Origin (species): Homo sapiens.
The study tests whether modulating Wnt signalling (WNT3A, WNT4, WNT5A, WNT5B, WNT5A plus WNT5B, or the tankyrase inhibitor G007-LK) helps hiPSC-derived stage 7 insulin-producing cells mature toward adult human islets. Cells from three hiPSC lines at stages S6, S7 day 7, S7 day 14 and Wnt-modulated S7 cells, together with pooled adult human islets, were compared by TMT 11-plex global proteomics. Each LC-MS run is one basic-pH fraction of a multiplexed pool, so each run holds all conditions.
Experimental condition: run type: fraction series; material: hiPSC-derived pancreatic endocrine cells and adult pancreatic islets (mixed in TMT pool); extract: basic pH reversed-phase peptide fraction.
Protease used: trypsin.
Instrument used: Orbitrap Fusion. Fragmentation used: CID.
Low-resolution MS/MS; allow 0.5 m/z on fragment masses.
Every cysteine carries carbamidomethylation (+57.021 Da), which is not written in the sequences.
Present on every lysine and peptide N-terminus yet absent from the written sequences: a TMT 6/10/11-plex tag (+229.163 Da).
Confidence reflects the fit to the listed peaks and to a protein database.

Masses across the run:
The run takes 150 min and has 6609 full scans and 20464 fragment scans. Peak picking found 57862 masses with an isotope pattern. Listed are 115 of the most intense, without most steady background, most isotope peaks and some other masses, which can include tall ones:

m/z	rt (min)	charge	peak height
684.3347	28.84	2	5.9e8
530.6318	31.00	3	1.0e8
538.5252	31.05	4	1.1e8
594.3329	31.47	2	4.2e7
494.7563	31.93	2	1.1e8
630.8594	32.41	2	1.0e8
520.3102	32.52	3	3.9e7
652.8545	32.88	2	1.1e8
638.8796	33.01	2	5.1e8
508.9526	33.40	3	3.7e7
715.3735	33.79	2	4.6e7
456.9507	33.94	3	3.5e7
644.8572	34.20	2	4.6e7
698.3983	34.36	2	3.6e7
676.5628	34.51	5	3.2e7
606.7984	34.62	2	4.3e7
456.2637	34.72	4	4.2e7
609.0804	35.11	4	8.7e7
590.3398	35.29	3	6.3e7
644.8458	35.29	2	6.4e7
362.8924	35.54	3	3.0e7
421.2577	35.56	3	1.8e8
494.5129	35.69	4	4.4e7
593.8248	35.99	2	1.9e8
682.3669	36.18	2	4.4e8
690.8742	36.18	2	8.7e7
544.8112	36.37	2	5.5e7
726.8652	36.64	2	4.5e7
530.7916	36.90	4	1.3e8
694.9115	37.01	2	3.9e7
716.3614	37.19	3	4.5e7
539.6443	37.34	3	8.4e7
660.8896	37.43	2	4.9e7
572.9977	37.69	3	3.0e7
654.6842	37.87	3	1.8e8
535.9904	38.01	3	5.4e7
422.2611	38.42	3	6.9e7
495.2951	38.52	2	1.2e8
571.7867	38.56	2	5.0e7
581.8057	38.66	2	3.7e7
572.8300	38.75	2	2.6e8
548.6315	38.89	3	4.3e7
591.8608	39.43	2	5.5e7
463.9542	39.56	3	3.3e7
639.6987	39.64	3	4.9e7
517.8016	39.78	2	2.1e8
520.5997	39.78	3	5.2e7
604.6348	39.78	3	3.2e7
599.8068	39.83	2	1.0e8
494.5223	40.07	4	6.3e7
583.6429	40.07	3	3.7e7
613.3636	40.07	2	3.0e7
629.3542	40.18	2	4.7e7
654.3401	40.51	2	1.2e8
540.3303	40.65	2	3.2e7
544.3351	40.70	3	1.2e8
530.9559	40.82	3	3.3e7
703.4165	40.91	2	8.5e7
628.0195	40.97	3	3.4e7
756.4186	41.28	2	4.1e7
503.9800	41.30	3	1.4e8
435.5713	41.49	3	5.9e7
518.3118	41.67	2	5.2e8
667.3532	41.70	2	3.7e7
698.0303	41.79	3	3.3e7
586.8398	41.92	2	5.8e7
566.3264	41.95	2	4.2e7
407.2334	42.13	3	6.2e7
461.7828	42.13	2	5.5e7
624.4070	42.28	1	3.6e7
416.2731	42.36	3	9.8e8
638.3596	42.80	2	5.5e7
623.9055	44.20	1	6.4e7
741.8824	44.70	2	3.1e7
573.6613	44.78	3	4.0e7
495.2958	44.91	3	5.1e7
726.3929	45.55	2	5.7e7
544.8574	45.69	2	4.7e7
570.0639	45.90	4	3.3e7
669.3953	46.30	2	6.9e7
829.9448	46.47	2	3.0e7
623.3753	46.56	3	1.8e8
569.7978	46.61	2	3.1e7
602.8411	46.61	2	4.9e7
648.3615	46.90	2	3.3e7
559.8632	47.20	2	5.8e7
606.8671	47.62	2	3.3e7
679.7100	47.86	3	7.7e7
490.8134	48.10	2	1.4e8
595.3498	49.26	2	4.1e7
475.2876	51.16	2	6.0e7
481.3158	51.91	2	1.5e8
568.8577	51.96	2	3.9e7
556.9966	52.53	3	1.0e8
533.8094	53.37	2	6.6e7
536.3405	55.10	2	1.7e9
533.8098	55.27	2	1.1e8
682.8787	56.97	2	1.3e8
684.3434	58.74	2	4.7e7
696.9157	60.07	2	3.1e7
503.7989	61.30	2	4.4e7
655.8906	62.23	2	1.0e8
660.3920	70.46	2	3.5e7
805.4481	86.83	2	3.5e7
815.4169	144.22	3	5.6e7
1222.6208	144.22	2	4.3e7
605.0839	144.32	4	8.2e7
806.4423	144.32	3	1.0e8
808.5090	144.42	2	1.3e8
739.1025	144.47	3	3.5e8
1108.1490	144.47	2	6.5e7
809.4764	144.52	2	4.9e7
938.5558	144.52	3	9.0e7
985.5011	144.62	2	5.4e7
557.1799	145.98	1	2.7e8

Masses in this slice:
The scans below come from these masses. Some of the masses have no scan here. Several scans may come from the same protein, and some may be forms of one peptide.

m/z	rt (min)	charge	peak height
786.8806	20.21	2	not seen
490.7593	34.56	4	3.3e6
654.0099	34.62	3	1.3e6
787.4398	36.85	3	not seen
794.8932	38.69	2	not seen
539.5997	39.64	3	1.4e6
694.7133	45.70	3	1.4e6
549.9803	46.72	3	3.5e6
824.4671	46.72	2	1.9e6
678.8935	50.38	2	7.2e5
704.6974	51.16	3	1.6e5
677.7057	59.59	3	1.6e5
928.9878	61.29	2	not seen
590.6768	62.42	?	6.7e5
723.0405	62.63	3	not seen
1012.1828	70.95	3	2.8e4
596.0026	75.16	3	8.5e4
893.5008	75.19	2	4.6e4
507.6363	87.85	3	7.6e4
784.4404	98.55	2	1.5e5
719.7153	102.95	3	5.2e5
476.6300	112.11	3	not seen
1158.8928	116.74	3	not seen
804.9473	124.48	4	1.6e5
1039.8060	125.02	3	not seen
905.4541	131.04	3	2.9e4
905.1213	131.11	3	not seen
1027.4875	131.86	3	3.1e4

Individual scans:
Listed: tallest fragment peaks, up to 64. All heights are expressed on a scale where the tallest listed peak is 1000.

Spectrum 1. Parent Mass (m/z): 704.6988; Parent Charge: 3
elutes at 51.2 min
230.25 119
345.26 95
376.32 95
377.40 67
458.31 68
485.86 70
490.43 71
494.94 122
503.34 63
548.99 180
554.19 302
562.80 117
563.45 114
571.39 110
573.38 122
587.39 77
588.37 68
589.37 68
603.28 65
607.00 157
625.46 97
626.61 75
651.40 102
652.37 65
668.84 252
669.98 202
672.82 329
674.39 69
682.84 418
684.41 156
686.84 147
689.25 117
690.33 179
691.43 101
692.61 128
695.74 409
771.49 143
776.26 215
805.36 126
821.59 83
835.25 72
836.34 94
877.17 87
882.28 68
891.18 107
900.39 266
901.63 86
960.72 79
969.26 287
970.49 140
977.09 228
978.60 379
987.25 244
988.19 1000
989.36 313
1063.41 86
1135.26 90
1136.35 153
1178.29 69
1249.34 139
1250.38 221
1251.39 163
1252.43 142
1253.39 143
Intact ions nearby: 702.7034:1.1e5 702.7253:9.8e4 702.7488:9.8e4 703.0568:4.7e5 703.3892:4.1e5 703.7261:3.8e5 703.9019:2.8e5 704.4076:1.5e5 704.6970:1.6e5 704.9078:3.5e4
Assigned peaks: 503.34 (y_4+) | 689.25 (y_6+ +GE) | 345.26 (y_6++) | 776.26 (y_7+ +S) | 891.18 (y_8+ +D) | 988.19 (y_9+ +P) | 494.94 (y_9++) | 563.45 (y_10++ +H) | 607.00 (y_11++ +S) | 836.34 (y_15++) | 571.39 (b_3+ +VLE) | 684.41 (b_4+ +L) | 900.39 (b_6+ +SE) | 987.25 (b_7+ +S) | 562.80 (b_8++ +H) | 668.84 (b_10++ +PD) | 805.36 (b_13++ +SGE) | 882.28 (b_6-H2O+) | 771.49 (y_14++ or b_5+) | 969.26 (b_16++ or b_7-H2O+) | 989.36 (y_9+ 13C)
Putative peptide: VLELSESHPDSGEQTVR (firm, 99%)
Source protein: Platelet-derived growth factor receptor beta (PDGFRB, P09619)

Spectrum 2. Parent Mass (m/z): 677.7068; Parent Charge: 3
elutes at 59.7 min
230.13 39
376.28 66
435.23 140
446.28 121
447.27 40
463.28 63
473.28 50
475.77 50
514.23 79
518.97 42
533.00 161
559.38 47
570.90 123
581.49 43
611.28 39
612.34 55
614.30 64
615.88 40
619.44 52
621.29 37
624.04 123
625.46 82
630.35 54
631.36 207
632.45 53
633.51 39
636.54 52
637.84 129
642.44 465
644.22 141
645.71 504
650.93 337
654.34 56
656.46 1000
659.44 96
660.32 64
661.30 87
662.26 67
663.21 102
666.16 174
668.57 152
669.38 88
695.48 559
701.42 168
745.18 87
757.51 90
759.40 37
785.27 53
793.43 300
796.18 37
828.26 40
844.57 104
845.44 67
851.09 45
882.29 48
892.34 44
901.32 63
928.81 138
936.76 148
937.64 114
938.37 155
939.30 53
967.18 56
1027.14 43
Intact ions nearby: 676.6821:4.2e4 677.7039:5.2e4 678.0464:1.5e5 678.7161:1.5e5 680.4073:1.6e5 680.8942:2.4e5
Assigned peaks: 514.23 (y_5+) | 642.44 (y_6+ +Q) | 757.51 (y_7+ +D) | 793.43 (y_12++) | 851.09 (y_13++ +D) | 446.28 (b_2+ +TD) | 581.49 (b_6++) | 637.84 (b_7++ +I) | 695.48 (b_8++ +D) | 759.40 (b_9++ +Q) | 625.46 (y_6-NH3+) | 533.00 (b_5++ or y_10-NH3++) | 447.27 (b_2+ 13C)
Putative peptide: TDFKNPIDQGNPAR (firm, 99%)
Source protein: Protein cornichon homolog 2 (CNIH2, Q6PI25)

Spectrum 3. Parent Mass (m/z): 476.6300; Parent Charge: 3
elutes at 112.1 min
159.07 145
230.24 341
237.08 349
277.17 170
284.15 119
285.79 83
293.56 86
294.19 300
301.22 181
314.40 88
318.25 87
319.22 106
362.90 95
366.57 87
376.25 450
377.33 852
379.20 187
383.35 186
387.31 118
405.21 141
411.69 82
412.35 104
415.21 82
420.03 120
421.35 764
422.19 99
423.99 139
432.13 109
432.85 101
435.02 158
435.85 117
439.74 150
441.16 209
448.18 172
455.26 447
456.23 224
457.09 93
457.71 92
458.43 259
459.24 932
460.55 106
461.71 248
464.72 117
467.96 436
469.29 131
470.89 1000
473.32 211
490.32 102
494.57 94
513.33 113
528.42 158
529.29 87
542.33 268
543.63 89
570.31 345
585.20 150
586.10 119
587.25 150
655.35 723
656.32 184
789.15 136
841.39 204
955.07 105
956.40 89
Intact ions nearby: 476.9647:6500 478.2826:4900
Assigned peaks: 376.25 (y_1+ +K) | 473.32 (y_2+ +P) | 237.08 (y_2++) | 587.25 (y_3+ +N) | 294.19 (y_3++) | 387.31 (y_4++ +W) | 542.33 (b_3+ +QLA) | 655.35 (b_4+ +L) | 841.39 (b_5+ +W) | 421.35 (b_5++) | 455.26 (y_2-H2O+) | 570.31 (y_3-NH3+) | 412.35 (b_5-H2O++) | 470.89 (p-H2O+++) | 159.07 (imm(W)) | 656.32 (b_4+ 13C)
Putative peptide: QLALWNPK (fair, 80%) / RSPGGSALPK (speculative, 15%)

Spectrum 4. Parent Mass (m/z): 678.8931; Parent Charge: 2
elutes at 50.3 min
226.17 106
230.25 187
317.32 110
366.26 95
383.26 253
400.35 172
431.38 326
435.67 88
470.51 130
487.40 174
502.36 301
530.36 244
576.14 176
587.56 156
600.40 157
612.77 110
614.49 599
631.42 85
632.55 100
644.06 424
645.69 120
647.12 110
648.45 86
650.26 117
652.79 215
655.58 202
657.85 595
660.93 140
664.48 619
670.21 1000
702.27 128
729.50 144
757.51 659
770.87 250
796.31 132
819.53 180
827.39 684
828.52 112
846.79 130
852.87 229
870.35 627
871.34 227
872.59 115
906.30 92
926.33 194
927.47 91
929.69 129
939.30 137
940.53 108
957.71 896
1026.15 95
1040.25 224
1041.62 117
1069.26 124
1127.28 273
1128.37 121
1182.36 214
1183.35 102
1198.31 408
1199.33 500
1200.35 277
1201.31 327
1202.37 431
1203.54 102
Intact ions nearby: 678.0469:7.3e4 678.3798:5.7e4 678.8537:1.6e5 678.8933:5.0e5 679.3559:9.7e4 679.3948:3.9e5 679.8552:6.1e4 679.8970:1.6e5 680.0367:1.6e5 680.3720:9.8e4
Assigned peaks: 400.35 (y_3+ +PQR) | 487.40 (y_4+ +S) | 600.40 (y_5+ +L) | 827.39 (y_8+ +GGL) | 926.33 (y_9+ +V) | 317.32 (b_1+ +S) | 431.38 (b_2+ +N) | 530.36 (b_3+ +V) | 587.56 (b_4+ +G) | 757.51 (b_6+ +GL) | 870.35 (b_7+ +L) | 957.71 (b_8+ +S) | 383.26 (y_3-NH3+) | 502.36 (a_3+) | 670.21 (p-H2O++) | 828.52 (y_8+ 13C) | 871.34 (b_7+ 13C) | 927.47 (y_9+ 13C)
Putative peptide: SNVGGLLSPQR (firm, 99%)
Source protein: Protein phosphatase EYA3 (EYA3, Q99504)

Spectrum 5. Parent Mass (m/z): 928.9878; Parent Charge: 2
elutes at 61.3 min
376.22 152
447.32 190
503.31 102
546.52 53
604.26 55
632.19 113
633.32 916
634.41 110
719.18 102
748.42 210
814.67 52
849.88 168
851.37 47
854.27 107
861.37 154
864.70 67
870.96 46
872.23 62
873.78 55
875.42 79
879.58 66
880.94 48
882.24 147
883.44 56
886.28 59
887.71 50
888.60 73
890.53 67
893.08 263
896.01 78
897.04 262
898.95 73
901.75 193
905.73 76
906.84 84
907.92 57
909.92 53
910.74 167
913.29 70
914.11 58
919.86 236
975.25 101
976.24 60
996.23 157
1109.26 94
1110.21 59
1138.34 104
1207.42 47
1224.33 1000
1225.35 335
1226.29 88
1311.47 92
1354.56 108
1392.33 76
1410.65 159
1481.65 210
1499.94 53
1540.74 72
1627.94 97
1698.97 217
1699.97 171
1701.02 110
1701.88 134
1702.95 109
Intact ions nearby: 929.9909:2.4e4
Assigned peaks: 376.22 (y_1+ +K) | 447.32 (y_2+ +A) | 546.52 (y_3+ +V) | 633.32 (y_4+ +S) | 748.42 (y_5+ +D) | 861.37 (y_6+ +L) | 975.25 (y_7+ +N) | 1138.34 (y_8+ +Y) | 1354.56 (y_10+ +ES) | 1540.74 (y_12+ +GE) | 503.31 (b_3+ +SGE) | 632.19 (b_4+ +E) | 719.18 (b_5+ +S) | 882.24 (b_6+ +Y) | 996.23 (b_7+ +N) | 1109.26 (b_8+ +L) | 1224.33 (b_9+ +D) | 1311.47 (b_10+ +S) | 1410.65 (b_11+ +V) | 1481.65 (b_12+ +A) | 854.27 (a_6+) | 919.86 (p-H2O++) | 634.41 (y_4+ 13C) | 976.24 (y_7+ 13C) | 1110.21 (b_8+ 13C)
Putative peptide: SGEESYNLDSVAK (firm, 99%)
Source protein: N-acyl-aromatic-L-amino acid amidohydrolase (carboxylate-forming) (ACY3, Q96HD9)

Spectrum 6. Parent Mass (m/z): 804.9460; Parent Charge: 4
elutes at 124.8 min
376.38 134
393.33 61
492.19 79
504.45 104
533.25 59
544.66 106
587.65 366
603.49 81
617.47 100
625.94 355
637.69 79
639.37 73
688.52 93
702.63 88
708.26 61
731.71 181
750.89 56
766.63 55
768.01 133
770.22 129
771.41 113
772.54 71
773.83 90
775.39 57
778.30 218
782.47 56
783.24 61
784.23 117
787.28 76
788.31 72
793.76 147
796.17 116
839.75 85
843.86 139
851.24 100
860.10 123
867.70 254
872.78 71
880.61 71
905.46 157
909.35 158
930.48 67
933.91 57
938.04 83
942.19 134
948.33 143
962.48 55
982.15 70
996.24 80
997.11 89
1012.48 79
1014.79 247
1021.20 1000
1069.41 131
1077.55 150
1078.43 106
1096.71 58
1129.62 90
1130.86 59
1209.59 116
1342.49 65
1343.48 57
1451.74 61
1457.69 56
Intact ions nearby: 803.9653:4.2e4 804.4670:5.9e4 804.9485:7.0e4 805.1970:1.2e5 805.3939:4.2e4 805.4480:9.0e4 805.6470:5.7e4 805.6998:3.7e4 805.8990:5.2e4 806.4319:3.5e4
Assigned peaks: 376.38 (y_1+ +K) | 504.45 (y_2+ +Q) | 617.47 (y_3+ +I) | 688.52 (y_4+ +A) | 637.69 (y_7++ +KDL) | 880.61 (y_9++ +EK) | 587.65 (y_9+++) | 938.04 (y_10++ +D) | 625.94 (y_10+++) | 1096.71 (y_13++ +TTD) | 731.71 (y_13+++) | 909.35 (y_17+++) | 393.33 (b_1+ +Y) | 492.19 (b_2+ +V) | 639.37 (b_3+ +F) | 1342.49 (b_9+) | 1457.69 (b_10+ +D) | 793.76 (b_11++ +E) | 768.01 (b_13+++ +KK) | 843.86 (b_15+++ +DL) | 867.70 (b_16+++ +A) | 905.46 (b_17+++ +I) | 1209.59 (b_8-H2O+ or y_15++) | 1343.48 (b_9+ 13C)
Putative peptide: YVFCPETTDDEKKDLAIQK (firm, 99%)
Source protein: Rab5 GDP/GTP exchange factor (RABGEF1, Q9UJ41)

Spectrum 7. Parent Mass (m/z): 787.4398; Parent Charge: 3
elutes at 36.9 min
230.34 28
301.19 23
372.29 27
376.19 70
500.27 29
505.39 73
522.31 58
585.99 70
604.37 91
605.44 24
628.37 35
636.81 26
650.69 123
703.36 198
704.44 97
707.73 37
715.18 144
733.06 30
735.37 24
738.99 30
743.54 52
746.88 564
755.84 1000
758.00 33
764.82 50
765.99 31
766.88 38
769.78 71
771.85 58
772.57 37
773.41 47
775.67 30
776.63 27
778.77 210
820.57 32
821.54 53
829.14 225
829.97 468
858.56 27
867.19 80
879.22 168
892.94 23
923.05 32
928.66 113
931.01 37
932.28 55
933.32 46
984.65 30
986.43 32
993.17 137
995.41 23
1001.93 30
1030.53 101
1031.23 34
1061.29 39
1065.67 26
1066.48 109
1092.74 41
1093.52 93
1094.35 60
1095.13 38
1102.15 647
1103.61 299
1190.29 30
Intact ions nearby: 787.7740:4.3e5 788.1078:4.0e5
Assigned peaks: 376.19 (y_1+ +K) | 505.39 (y_2+ +E) | 604.37 (y_3+ +V) | 703.36 (y_4+ +V) | 867.19 (y_11++) | 931.01 (y_12++ +Q) | 1030.53 (y_14++ +AQ) | 301.19 (b_1+ +A) | 372.29 (b_2+ +A) | 500.27 (b_3+ +Q) | 628.37 (b_4+ +Q) | 585.99 (b_7++ +GKQ) | 650.69 (b_8++ +E) | 715.18 (b_9++ +E) | 771.85 (b_10++ +N) | 879.22 (b_12++ +DV) | 928.66 (b_13++ +V) | 993.17 (b_14++ +E) | 605.44 (y_3+ 13C) | 704.44 (y_4+ 13C)
Putative peptide: AAQQGKQEENDVVEK (firm, 99%)
Source protein: Sorting nexin-8 (SNX8, Q9Y5X2)

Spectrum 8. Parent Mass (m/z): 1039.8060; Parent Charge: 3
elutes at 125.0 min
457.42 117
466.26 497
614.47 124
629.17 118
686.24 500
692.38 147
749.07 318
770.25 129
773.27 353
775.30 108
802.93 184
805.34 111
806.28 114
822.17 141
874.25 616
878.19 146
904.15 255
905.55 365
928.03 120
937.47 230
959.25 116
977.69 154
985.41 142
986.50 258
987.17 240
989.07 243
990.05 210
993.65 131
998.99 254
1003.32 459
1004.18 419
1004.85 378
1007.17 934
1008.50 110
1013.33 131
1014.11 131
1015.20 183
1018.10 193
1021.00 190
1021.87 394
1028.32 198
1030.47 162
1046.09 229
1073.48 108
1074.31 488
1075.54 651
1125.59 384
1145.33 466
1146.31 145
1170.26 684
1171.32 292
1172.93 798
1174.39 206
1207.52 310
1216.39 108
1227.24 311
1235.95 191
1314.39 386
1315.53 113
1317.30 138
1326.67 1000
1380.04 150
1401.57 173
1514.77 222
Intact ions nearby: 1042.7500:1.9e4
Assigned peaks: 466.26 (y_3+ +YQR) | 629.17 (y_4+ +Y) | 686.24 (y_5+ +G) | 773.27 (y_6+ +S) | 874.25 (y_7+ +T) | 989.07 (y_8+ +D) | 1046.09 (y_9+ +G) | 1145.33 (y_10+ +V) | 749.07 (b_4+) | 878.19 (b_5+ +E) | 1007.17 (b_6+ +E) | 1170.26 (b_7+ +Y) | 1227.24 (b_8+ +G) | 1314.39 (b_9+ +S) | 1401.57 (b_10+ +S) | 822.17 (b_12++ +LE) | 987.17 (b_15++ +DDV) | 1172.93 (b_19++) | 1216.39 (b_20++ +S) | 1326.67 (b_22++ +GY) | 1028.32 (y_9-H2O+) | 1207.52 (b_20-H2O++) | 1235.95 (b_21-H2O++) | 1146.31 (y_10+ 13C) | 1171.32 (b_7+ 13C) | 1315.53 (b_9+ 13C)
Putative peptide: QVYEEEYGSSLEDDVVGDTSGYYQR (firm, 99%)
Source protein: Annexin A5 (ANXA5, P08758)

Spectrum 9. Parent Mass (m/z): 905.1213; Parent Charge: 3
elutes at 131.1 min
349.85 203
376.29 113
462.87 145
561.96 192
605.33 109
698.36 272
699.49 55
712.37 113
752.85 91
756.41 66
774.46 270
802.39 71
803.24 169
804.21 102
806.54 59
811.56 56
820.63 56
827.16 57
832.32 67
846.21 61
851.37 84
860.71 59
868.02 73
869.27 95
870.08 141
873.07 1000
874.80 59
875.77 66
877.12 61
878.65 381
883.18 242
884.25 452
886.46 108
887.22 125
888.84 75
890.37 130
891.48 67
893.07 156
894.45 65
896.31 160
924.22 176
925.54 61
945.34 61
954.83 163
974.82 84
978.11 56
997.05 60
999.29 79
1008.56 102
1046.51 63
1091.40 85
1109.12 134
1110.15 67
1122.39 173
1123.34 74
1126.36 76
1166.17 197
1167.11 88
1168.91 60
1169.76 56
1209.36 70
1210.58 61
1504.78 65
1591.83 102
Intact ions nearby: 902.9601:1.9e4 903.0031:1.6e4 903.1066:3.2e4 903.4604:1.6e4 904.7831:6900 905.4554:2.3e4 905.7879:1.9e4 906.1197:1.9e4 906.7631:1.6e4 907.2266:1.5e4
Assigned peaks: 376.29 (y_1+ +K) | 698.36 (y_4+ +PPQ) | 349.85 (y_4++) | 827.16 (y_5+ +E) | 462.87 (y_6++ +P) | 1122.39 (y_8+ +PT) | 561.96 (y_8++) | 1209.36 (y_9+ +S) | 774.46 (y_13++) | 803.24 (y_14++ +G) | 1168.91 (y_20++) | 1109.12 (b_7+) | 1166.17 (b_8+ +G) | 1504.78 (b_12+) | 752.85 (b_12++) | 1008.56 (b_17++) | 1091.40 (b_7-H2O+) | 886.46 (b_15-H2O++) | 999.29 (b_17-H2O++) | 605.33 (b_3+ or y_9++) | 699.49 (y_4+ 13C) | 1110.15 (b_7+ 13C) | 1123.34 (y_8+ 13C) | 1167.11 (b_8+ 13C)
Putative peptide: FDLDEEMGPPGSSPTPEPPQK (firm, 99%)
Source protein: Endonuclease 8-like 2 (NEIL2, Q969S2)

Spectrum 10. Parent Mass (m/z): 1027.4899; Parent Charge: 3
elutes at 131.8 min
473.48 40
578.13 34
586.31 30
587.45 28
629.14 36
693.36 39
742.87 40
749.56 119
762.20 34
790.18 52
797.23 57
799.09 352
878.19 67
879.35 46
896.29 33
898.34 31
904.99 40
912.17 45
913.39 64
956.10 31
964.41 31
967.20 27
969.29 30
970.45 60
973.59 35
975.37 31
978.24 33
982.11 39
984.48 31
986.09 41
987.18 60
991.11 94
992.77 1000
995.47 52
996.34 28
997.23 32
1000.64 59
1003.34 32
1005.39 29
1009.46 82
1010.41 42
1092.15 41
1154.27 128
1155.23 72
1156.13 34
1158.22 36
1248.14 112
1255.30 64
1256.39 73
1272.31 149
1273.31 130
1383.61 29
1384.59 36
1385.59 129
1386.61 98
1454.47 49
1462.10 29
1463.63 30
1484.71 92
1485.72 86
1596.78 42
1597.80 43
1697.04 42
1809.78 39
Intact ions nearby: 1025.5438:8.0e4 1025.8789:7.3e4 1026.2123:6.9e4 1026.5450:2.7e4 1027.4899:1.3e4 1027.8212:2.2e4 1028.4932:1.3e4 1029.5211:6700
Assigned peaks: 797.23 (y_6+) | 912.17 (y_7+ +D) | 1158.22 (y_9+ +MD) | 1272.31 (y_10+ +N) | 1484.71 (y_12+ +VI) | 742.87 (y_12++) | 913.39 (y_15++ +QNV) | 878.19 (b_6+) | 991.11 (b_7+ +L) | 1154.27 (b_8+ +Y) | 1383.61 (b_10+ +TQ) | 749.56 (b_11++ +N) | 799.09 (b_12++ +V) | 1385.59 (y_11+ or b_22++) | 879.35 (b_6+ 13C) | 1155.23 (b_8+ 13C) | 1273.31 (y_10+ 13C) | 1485.72 (y_12+ 13C)
Putative peptide: GPSYEDLYTQNVVINMDDQEDLHR (good, 90%)
Source protein: General transcription factor IIE subunit 1 (GTF2E1, P29083)

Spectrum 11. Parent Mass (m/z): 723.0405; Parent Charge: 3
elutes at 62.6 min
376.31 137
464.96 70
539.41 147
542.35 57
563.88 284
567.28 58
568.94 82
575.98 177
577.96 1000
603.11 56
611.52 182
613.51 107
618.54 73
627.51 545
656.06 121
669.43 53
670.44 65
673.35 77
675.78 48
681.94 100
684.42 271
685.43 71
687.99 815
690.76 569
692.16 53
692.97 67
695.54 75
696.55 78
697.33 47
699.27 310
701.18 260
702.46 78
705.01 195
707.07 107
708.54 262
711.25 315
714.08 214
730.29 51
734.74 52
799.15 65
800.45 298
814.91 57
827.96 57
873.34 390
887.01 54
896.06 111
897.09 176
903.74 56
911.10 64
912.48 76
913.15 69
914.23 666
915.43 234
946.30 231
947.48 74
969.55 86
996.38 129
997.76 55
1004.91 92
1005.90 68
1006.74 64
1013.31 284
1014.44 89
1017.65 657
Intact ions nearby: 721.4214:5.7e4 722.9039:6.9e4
Assigned peaks: 376.31 (y_1+ +K) | 539.41 (y_2+ +Y) | 699.27 (y_3+ +C) | 800.45 (y_4+ +T) | 914.23 (y_5+ +N) | 1013.31 (y_6+ +V) | 575.98 (y_7++ +H) | 611.52 (y_8++ +A) | 913.15 (y_14++) | 542.35 (b_3+ +IAQ) | 673.35 (b_4+ +M) | 730.29 (b_5+ +G) | 946.30 (b_7+ +SE) | 1017.65 (b_8+ +A) | 577.96 (b_9++ +H) | 627.51 (b_10++ +V) | 684.42 (b_11++ +N) | 814.91 (b_13++ +TC) | 996.38 (y_6-NH3+) | 568.94 (b_9-H2O++) | 915.43 (y_5+ 13C) | 947.48 (b_7+ 13C) | 1014.44 (y_6+ 13C)
Putative peptide: IAQMGSEAHVNTCYK (firm, 99%)
Source protein: MOB kinase activator 3A (MOB3A, Q96BX8)

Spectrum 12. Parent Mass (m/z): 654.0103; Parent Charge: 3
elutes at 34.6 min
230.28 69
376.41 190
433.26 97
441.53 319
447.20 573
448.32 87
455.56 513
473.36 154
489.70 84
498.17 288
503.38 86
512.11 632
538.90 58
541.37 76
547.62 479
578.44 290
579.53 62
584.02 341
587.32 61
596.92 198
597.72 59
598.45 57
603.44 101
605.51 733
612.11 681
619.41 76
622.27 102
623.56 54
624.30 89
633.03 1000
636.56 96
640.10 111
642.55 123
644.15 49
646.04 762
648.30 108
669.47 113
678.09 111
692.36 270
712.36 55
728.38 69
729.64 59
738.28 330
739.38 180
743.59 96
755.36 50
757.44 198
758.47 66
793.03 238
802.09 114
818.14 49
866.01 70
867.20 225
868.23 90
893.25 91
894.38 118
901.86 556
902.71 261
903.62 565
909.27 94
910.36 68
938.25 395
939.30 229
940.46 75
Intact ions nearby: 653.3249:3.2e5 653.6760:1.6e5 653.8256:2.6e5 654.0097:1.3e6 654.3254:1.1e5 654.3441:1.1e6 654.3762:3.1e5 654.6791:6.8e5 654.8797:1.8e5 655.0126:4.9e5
Assigned peaks: 376.41 (y_1+ +K) | 447.20 (y_2+ +A) | 578.44 (y_3+ +M) | 738.28 (y_4+ +C) | 867.20 (y_5+ +E) | 938.25 (y_6+ +A) | 644.15 (b_3+ +ERE) | 909.27 (b_5+ +QH) | 512.11 (b_6++ +I) | 547.62 (b_7++ +A) | 612.11 (b_8++ +E) | 757.44 (b_10++ +CM) | 793.03 (b_11++ +A) | 498.17 (b_2-NH3+) | 755.36 (b_4-NH3+) | 648.30 (p-H2O+++) | 448.32 (y_2+ 13C) | 579.53 (y_3+ 13C) | 739.38 (y_4+ 13C) | 868.23 (y_5+ 13C) | 910.36 (b_5+ 13C) | 939.30 (y_6+ 13C)
Putative peptide: EREQHIAECMAK (firm, 99%)
Source protein: Large ribosomal subunit protein mL64 (GADD45GIP1, Q8TAE8)

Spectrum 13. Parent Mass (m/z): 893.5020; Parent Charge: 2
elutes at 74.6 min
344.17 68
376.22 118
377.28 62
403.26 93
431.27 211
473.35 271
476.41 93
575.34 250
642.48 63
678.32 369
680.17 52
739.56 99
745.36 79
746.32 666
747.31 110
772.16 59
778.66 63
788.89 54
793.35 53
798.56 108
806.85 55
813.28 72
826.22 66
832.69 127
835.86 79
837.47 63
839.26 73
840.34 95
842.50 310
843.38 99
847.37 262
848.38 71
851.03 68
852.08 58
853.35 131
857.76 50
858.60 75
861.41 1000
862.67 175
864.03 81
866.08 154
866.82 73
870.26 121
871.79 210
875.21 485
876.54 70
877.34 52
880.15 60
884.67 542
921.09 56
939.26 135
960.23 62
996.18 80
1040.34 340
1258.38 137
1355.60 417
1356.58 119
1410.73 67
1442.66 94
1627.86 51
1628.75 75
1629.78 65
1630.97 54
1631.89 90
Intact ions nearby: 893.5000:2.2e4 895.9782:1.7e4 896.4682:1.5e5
Assigned peaks: 376.22 (y_1+ +K) | 746.32 (y_4+ +PCL) | 847.37 (y_5+ +T) | 1258.38 (y_9+) | 1355.60 (y_10+ +P) | 678.32 (y_10++) | 1442.66 (y_11+ +S) | 344.17 (b_1+ +N) | 431.27 (b_2+ +S) | 739.56 (b_5+ +PPN) | 826.22 (b_6+ +S) | 939.26 (b_7+ +L) | 1040.34 (b_8+ +T) | 1410.73 (b_11+ +PCL) | 403.26 (a_2+) | 884.67 (p-H2O++) | 747.31 (y_4+ 13C) | 848.38 (y_5+ 13C) | 1356.58 (y_10+ 13C)
Putative peptide: NSPPNSLTPCLK (firm, 99%)
Source protein: Inner nuclear membrane protein Man1 (LEMD3, Q9Y2U8)

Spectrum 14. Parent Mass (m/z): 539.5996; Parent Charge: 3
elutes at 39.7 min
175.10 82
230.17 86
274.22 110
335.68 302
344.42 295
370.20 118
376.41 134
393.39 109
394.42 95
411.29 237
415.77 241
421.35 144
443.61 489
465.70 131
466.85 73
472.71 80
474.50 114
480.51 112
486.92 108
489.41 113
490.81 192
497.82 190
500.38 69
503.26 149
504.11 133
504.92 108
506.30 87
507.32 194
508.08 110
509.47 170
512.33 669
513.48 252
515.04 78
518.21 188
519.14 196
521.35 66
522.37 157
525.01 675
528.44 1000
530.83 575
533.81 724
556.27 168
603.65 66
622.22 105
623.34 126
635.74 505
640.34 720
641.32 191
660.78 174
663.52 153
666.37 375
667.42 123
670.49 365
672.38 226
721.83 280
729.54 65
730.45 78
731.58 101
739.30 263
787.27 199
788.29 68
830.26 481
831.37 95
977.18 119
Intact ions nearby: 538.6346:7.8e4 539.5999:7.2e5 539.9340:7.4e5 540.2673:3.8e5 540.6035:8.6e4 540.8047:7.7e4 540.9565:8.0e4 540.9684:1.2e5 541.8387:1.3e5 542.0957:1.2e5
Assigned peaks: 175.10 (y_1+ +R) | 274.22 (y_2+ +V) | 411.29 (y_3+ +H) | 512.33 (y_4+ +T) | 640.34 (y_5+ +Q) | 787.27 (y_6+ +F) | 474.50 (y_7++ +C) | 556.27 (b_2+ +YY) | 670.49 (b_3+ +N) | 830.26 (b_4+ +C) | 489.41 (b_5++ +F) | 672.38 (b_8++ +QTH) | 721.83 (b_9++ +V) | 663.52 (b_8-H2O++) | 528.44 (a_2+) | 393.39 (b_1+ or y_3-H2O+) | 533.81 (p-H2O+++) | 513.48 (y_4+ 13C) | 641.32 (y_5+ 13C) | 788.29 (y_6+ 13C) | 831.37 (b_4+ 13C)
Putative peptide: YYNCFQTHVR (firm, 99%)
Source protein: Zinc finger protein 618 (ZNF618, Q5T7W0)

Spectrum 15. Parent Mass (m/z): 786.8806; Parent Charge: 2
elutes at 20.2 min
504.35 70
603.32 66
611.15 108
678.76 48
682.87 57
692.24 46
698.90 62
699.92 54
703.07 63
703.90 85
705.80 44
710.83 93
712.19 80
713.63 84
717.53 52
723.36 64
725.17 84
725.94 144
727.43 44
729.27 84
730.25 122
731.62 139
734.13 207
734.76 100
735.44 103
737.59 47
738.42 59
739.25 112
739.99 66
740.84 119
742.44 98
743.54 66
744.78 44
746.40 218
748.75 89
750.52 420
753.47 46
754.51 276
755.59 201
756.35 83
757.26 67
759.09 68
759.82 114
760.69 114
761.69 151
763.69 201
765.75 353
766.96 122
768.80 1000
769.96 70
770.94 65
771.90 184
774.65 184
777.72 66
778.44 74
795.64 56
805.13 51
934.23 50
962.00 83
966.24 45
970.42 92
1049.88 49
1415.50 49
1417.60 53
Assigned peaks: 611.15 (y_6+) | 970.42 (y_9+ +QAC) | 504.35 (b_2+ +CN) | 603.32 (b_3+ +V)
Putative peptide: CNVQACPGGPQR (good, 90%)
Source protein: Hemicentin-1 (HMCN1, Q96RW7)

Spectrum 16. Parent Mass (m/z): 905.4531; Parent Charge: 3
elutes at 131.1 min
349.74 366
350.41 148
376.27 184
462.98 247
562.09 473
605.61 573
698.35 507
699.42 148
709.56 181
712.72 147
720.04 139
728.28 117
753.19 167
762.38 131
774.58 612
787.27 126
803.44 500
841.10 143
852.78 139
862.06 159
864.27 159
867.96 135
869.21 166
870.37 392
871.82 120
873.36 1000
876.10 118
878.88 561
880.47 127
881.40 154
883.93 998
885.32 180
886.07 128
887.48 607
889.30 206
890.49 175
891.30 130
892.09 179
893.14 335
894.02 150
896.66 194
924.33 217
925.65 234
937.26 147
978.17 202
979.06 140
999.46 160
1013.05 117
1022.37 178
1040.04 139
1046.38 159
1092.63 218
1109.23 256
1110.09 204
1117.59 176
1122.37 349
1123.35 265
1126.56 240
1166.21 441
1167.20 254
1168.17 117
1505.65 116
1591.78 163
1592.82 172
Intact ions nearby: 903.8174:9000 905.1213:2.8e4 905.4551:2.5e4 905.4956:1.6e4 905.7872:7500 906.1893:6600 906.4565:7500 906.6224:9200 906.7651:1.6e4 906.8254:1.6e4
Assigned peaks: 376.27 (y_1+ +K) | 698.35 (y_4+ +PPQ) | 349.74 (y_4++) | 924.33 (y_6+ +PE) | 1122.37 (y_8+ +PT) | 562.09 (y_8++) | 774.58 (y_13++) | 720.04 (b_4+) | 978.17 (b_6+ +EE) | 1109.23 (b_7+ +M) | 1166.21 (b_8+ +G) | 709.56 (b_11++ +PPG) | 787.27 (b_13-H2O++) | 999.46 (b_17-H2O++) | 699.42 (y_4+ 13C) | 979.06 (b_6+ 13C) | 1110.09 (b_7+ 13C) | 1123.35 (y_8+ 13C) | 1167.20 (b_8+ 13C)
Putative peptide: FDLDEEMGPPGSSPTPEPPQK picked at isotope +1 (fair, 80%)
Source protein: Endonuclease 8-like 2 (NEIL2, Q969S2), if the peptide is right

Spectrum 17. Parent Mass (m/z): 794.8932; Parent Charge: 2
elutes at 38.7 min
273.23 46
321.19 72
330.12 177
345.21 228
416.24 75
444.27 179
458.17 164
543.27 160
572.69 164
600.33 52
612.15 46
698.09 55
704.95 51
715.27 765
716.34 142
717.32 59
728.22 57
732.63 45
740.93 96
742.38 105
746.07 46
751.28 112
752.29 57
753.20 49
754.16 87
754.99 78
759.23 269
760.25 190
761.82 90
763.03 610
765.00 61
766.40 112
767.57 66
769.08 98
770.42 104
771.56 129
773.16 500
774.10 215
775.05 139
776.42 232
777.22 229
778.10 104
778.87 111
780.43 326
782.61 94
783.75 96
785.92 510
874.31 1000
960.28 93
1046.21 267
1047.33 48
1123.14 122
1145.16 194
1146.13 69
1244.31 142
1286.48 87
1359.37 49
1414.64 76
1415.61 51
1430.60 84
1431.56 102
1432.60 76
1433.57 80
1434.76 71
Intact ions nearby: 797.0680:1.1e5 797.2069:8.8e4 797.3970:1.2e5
Relative to scan 8, the neutral mass is about 1528.62 Da lighter. Recurring here: that scan's y_6+, y_7+, y_9+ and y_10+.
Assigned peaks: 773.16 (y_6+) | 874.31 (y_7+ +T) | 1046.21 (y_9+ +GD) | 1145.16 (y_10+ +V) | 1244.31 (y_11+ +V) | 345.21 (b_1+ +D) | 444.27 (b_2+ +V) | 543.27 (b_3+ +V) | 600.33 (b_4+ +G) | 715.27 (b_5+ +D) | 960.28 (b_8+ +TSG) | 1286.48 (b_10+ +YY) | 1414.64 (b_11+ +Q) | 612.15 (y_4-NH3+) | 416.24 (a_2+) | 785.92 (p-H2O++) | 716.34 (b_5+ 13C) | 774.10 (y_6+ 13C) | 1047.33 (y_9+ 13C) | 1146.13 (y_10+ 13C) | 1415.61 (b_11+ 13C)
Putative peptide: DVVGDTSGYYQR (firm, 99%)
Source protein: Annexin A5 (ANXA5, P08758)

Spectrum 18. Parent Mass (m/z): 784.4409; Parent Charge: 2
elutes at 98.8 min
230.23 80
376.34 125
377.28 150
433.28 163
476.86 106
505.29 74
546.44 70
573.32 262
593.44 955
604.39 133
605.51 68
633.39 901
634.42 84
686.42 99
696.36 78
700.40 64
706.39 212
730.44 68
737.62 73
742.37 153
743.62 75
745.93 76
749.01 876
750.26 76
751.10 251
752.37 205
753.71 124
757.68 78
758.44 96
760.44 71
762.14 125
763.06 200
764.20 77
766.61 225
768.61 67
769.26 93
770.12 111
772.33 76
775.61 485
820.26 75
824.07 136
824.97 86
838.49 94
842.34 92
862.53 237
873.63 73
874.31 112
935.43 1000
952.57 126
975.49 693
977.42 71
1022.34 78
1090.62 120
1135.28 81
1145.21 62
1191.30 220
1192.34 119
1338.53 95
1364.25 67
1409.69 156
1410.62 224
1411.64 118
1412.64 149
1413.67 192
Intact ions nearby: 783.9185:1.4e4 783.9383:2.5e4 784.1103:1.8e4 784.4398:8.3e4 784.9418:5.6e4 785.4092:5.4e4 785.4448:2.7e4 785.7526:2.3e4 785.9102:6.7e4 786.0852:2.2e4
Assigned peaks: 376.34 (y_1+ +K) | 433.28 (y_2+ +G) | 546.44 (y_3+ +L) | 633.39 (y_4+ +S) | 862.53 (y_6+ +ND) | 975.49 (y_7+ +I) | 1090.62 (y_8+ +D) | 377.28 (b_1+ +F) | 593.44 (b_3+ +TD) | 706.39 (b_4+ +I) | 820.26 (b_5+ +N) | 935.43 (b_6+ +D) | 1022.34 (b_7+ +S) | 730.44 (y_5-H2O+) | 775.61 (p-H2O++) | 634.42 (y_4+ 13C)
Putative peptide: FTDINDSLGK (firm, 99%)
Source protein: WW domain-containing oxidoreductase (WWOX, Q9NZC7)

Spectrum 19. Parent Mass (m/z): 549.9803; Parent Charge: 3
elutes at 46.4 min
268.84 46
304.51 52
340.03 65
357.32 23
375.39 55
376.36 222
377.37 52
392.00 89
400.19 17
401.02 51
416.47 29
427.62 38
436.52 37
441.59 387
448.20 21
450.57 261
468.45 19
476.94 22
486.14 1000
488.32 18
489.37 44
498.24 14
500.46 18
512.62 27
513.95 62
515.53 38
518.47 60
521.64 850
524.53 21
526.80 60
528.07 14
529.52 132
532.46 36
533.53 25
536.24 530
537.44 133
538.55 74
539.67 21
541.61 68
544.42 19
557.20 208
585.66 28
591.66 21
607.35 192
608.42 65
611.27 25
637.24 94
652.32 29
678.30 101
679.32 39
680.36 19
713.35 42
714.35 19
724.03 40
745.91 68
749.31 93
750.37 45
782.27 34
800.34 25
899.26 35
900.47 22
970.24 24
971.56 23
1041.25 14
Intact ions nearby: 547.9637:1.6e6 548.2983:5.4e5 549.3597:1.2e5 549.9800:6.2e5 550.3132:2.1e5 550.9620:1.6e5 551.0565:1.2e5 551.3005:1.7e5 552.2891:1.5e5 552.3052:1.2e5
Assigned peaks: 376.36 (y_1+ +K) | 536.24 (y_2+ +C) | 607.35 (y_3+ +A) | 678.30 (y_4+ +A) | 749.31 (y_5+ +A) | 375.39 (y_5++) | 532.46 (y_8++ +QSV) | 713.35 (b_4+) | 800.34 (b_5+ +S) | 450.57 (b_6++ +V) | 486.14 (b_7++ +A) | 521.64 (b_8++ +A) | 637.24 (b_10++ +AC) | 392.00 (b_5-H2O++) | 441.59 (b_6-H2O++) | 557.20 (b_9++ or a_3+) | 377.37 (y_1+ 13C) | 537.44 (y_2+ 13C) | 608.42 (y_3+ 13C) | 679.32 (y_4+ 13C) | 714.35 (b_4+ 13C) | 750.37 (y_5+ 13C)
Putative peptide: NQLQSVAAACK (firm, 99%)
Source protein: E3 ubiquitin-protein ligase UBR4 (UBR4, Q5T4S7)

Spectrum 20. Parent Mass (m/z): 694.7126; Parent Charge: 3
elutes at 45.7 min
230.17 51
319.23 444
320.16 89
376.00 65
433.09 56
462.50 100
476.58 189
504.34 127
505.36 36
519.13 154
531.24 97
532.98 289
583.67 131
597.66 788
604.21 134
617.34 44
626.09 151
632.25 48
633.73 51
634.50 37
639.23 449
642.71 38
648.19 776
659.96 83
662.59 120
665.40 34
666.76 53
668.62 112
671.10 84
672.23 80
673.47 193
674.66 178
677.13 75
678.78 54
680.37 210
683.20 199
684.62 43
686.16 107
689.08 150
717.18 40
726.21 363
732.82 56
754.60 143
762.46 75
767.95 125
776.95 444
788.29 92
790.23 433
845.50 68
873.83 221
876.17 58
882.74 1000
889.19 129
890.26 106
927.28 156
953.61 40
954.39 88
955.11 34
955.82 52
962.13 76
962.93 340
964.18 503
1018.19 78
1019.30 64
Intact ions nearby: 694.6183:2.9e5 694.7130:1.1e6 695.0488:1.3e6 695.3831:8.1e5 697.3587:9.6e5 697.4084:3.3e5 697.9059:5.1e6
Assigned peaks: 319.23 (y_3+ +SGR) | 531.24 (y_5+ +PD) | 632.25 (y_6+ +T) | 689.08 (y_7+ +G) | 788.29 (y_8+ +V) | 889.19 (y_9+ +T) | 1018.19 (y_10+ +E) | 666.76 (y_13++ +NSL) | 845.50 (y_14++ +K) | 532.98 (b_5++) | 597.66 (b_6++ +E) | 648.19 (b_7++ +T) | 726.21 (b_9++ +VG) | 882.74 (b_12++ +TPD) | 954.39 (b_14++ +SG) | 1019.30 (y_10+ 13C)
Putative peptide: YKNSLETVGTPDSGR (firm, 99%)
Source protein: Synaptotagmin-7 (SYT7, O43581)

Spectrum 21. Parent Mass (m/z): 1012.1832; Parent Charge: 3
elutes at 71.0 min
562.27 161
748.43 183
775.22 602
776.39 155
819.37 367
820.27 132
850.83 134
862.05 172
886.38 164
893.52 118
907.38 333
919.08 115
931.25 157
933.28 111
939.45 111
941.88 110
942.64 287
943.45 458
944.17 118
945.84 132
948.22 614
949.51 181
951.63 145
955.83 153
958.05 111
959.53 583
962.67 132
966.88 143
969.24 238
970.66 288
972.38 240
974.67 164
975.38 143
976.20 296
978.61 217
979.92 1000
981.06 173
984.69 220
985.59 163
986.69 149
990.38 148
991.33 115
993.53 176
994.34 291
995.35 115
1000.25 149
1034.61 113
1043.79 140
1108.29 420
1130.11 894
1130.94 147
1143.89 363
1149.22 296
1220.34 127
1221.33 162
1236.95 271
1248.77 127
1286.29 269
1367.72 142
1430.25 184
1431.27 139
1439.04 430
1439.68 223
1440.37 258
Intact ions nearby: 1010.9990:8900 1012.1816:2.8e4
Assigned peaks: 562.27 (y_3+ +VSK) | 748.43 (y_5+ +GE) | 819.37 (y_6+ +A) | 948.22 (y_7+ +E) | 1220.34 (y_10+ +ASN) | 1130.11 (y_17++) | 775.22 (b_5+) | 1439.68 (b_9+) | 850.83 (b_11++ +TC) | 907.38 (b_12++ +I) | 943.45 (b_13++ +A) | 1043.79 (b_15++ +SN) | 1108.29 (b_16++ +E) | 1143.89 (b_17++ +A) | 1286.29 (b_20++ +GEV) | 776.39 (b_5+ 13C) | 820.27 (y_6+ 13C)
Putative peptide: AETEDSGKYTCIASNEAGEVSK picked at isotope +1 (firm, 99%)
Source protein: Hemicentin-1 (HMCN1, Q96RW7)

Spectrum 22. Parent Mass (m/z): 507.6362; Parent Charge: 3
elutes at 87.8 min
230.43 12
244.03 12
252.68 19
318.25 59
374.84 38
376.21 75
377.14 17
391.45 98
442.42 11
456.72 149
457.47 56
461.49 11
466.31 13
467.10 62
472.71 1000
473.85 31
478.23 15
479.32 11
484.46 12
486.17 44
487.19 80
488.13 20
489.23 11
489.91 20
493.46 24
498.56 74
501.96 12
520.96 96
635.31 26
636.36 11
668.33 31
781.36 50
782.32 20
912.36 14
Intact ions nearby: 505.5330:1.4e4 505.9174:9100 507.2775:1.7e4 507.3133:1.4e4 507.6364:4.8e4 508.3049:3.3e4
Assigned peaks: none made
Putative peptide: no reliable match

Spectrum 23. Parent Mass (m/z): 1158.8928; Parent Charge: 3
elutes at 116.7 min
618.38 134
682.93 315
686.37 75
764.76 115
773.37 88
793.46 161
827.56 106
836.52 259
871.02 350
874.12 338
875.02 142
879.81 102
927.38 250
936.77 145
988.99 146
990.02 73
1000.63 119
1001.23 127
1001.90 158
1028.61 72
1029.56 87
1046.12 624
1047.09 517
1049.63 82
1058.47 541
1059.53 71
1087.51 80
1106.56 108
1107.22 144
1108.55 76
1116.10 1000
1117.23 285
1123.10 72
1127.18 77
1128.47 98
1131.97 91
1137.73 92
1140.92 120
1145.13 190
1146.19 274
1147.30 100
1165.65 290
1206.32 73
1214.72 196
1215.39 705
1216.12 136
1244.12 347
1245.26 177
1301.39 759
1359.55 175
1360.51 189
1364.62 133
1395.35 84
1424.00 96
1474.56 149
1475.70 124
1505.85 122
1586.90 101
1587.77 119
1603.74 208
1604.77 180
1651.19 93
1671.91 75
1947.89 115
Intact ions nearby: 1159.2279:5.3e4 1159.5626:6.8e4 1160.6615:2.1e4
Compared with scan 8, this peptide measures about 357.26 Da heavier. The peaks in common include scan 8's y_5+, y_7+, y_8+, y_9+ and y_10+. Moved by the same mass, divided by the ion's charge: scan 8's b_6+ to 1364.62 (b_7+ here), b_12++ to 1001.23 (b_13++ here), b_15++ to 1165.65 (b_16++ here), b_20++ to 1395.35 (b_21++ here).
Assigned peaks: 686.37 (y_5+) | 874.12 (y_7+ +TS) | 988.99 (y_8+ +D) | 1046.12 (y_9+ +G) | 1145.13 (y_10+ +V) | 1359.55 (y_12+ +DV) | 1474.56 (y_13+ +D) | 618.38 (b_6++) | 1364.62 (b_7+ +E) | 682.93 (b_7++) | 836.52 (b_10++ +YGS) | 879.81 (b_11++ +S) | 1001.23 (b_13++ +LE) | 1058.47 (b_14++ +D) | 1116.10 (b_15++ +D) | 1165.65 (b_16++ +V) | 1215.39 (b_17++ +V) | 1301.39 (b_19++ +GD) | 1395.35 (b_21++ +TS) | 1424.00 (b_22++ +G) | 1586.90 (b_24++ +YY) | 1127.18 (y_10-H2O+) | 936.77 (y_17-H2O++ or b_12++) | 875.02 (y_7+ 13C) | 990.02 (y_8+ 13C) | 1047.09 (y_9+ 13C) | 1475.70 (y_13+ 13C)
Putative peptide: KQVYEEEYGSSLEDDVVGDTSGYYQR (firm, 99%)
Source protein: Annexin A5 (ANXA5, P08758)

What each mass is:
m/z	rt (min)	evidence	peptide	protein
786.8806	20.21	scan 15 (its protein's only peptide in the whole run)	CNVQACPGGPQR	HMCN1 (rests on one peptide)
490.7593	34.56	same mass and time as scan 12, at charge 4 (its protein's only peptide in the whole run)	EREQHIAECMAK	GADD45GIP1 (rests on one peptide)
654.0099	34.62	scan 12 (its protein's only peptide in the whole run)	EREQHIAECMAK	GADD45GIP1 (rests on one peptide)
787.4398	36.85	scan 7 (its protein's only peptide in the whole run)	AAQQGKQEENDVVEK	SNX8 (rests on one peptide)
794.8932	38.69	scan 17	DVVGDTSGYYQR	ANXA5
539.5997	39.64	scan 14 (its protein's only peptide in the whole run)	YYNCFQTHVR	ZNF618 (rests on one peptide)
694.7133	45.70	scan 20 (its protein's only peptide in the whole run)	YKNSLETVGTPDSGR	SYT7 (rests on one peptide)
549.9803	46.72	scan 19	NQLQSVAAACK	UBR4
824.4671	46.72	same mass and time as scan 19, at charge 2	NQLQSVAAACK	UBR4
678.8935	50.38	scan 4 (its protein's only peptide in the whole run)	SNVGGLLSPQR	EYA3 (rests on one peptide)
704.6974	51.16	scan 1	VLELSESHPDSGEQTVR	PDGFRB
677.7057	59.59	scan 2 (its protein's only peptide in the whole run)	TDFKNPIDQGNPAR	CNIH2 (rests on one peptide)
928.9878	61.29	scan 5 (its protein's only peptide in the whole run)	SGEESYNLDSVAK	ACY3 (rests on one peptide)
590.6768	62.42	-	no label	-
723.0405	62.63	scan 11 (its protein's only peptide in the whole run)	IAQMGSEAHVNTCYK	MOB3A (rests on one peptide)
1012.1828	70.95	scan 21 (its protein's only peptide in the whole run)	AETEDSGKYTCIASNEAGEVSK picked at isotope +1	HMCN1 (rests on one peptide)
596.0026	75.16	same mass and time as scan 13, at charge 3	NSPPNSLTPCLK	LEMD3
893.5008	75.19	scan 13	NSPPNSLTPCLK	LEMD3
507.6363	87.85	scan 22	no label	-
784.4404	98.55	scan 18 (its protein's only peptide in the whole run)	FTDINDSLGK	WWOX (rests on one peptide)
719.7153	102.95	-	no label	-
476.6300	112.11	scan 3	QLALWNPK (uncertain)	-
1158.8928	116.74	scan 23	KQVYEEEYGSSLEDDVVGDTSGYYQR	ANXA5
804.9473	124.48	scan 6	YVFCPETTDDEKKDLAIQK	RABGEF1
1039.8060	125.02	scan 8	QVYEEEYGSSLEDDVVGDTSGYYQR	ANXA5
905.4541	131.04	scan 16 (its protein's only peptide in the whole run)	FDLDEEMGPPGSSPTPEPPQK picked at isotope +1 (uncertain)	NEIL2, if the peptide is right (rests on one peptide)
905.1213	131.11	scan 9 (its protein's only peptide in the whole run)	FDLDEEMGPPGSSPTPEPPQK	NEIL2 (rests on one peptide)
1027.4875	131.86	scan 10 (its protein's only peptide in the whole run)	GPSYEDLYTQNVVINMDDQEDLHR	GTF2E1 (rests on one peptide)

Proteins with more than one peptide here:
- Scans 8, 17 and 23: 3 peptides of Annexin A5 (ANXA5, P08758). These scans cover residues 126-151 of its 320 residues.
- Scans 15 and 21: 2 peptides of Hemicentin-1 (HMCN1, Q96RW7). These scans cover residues 3496-3517 and 4863-4874 of its 5635 residues.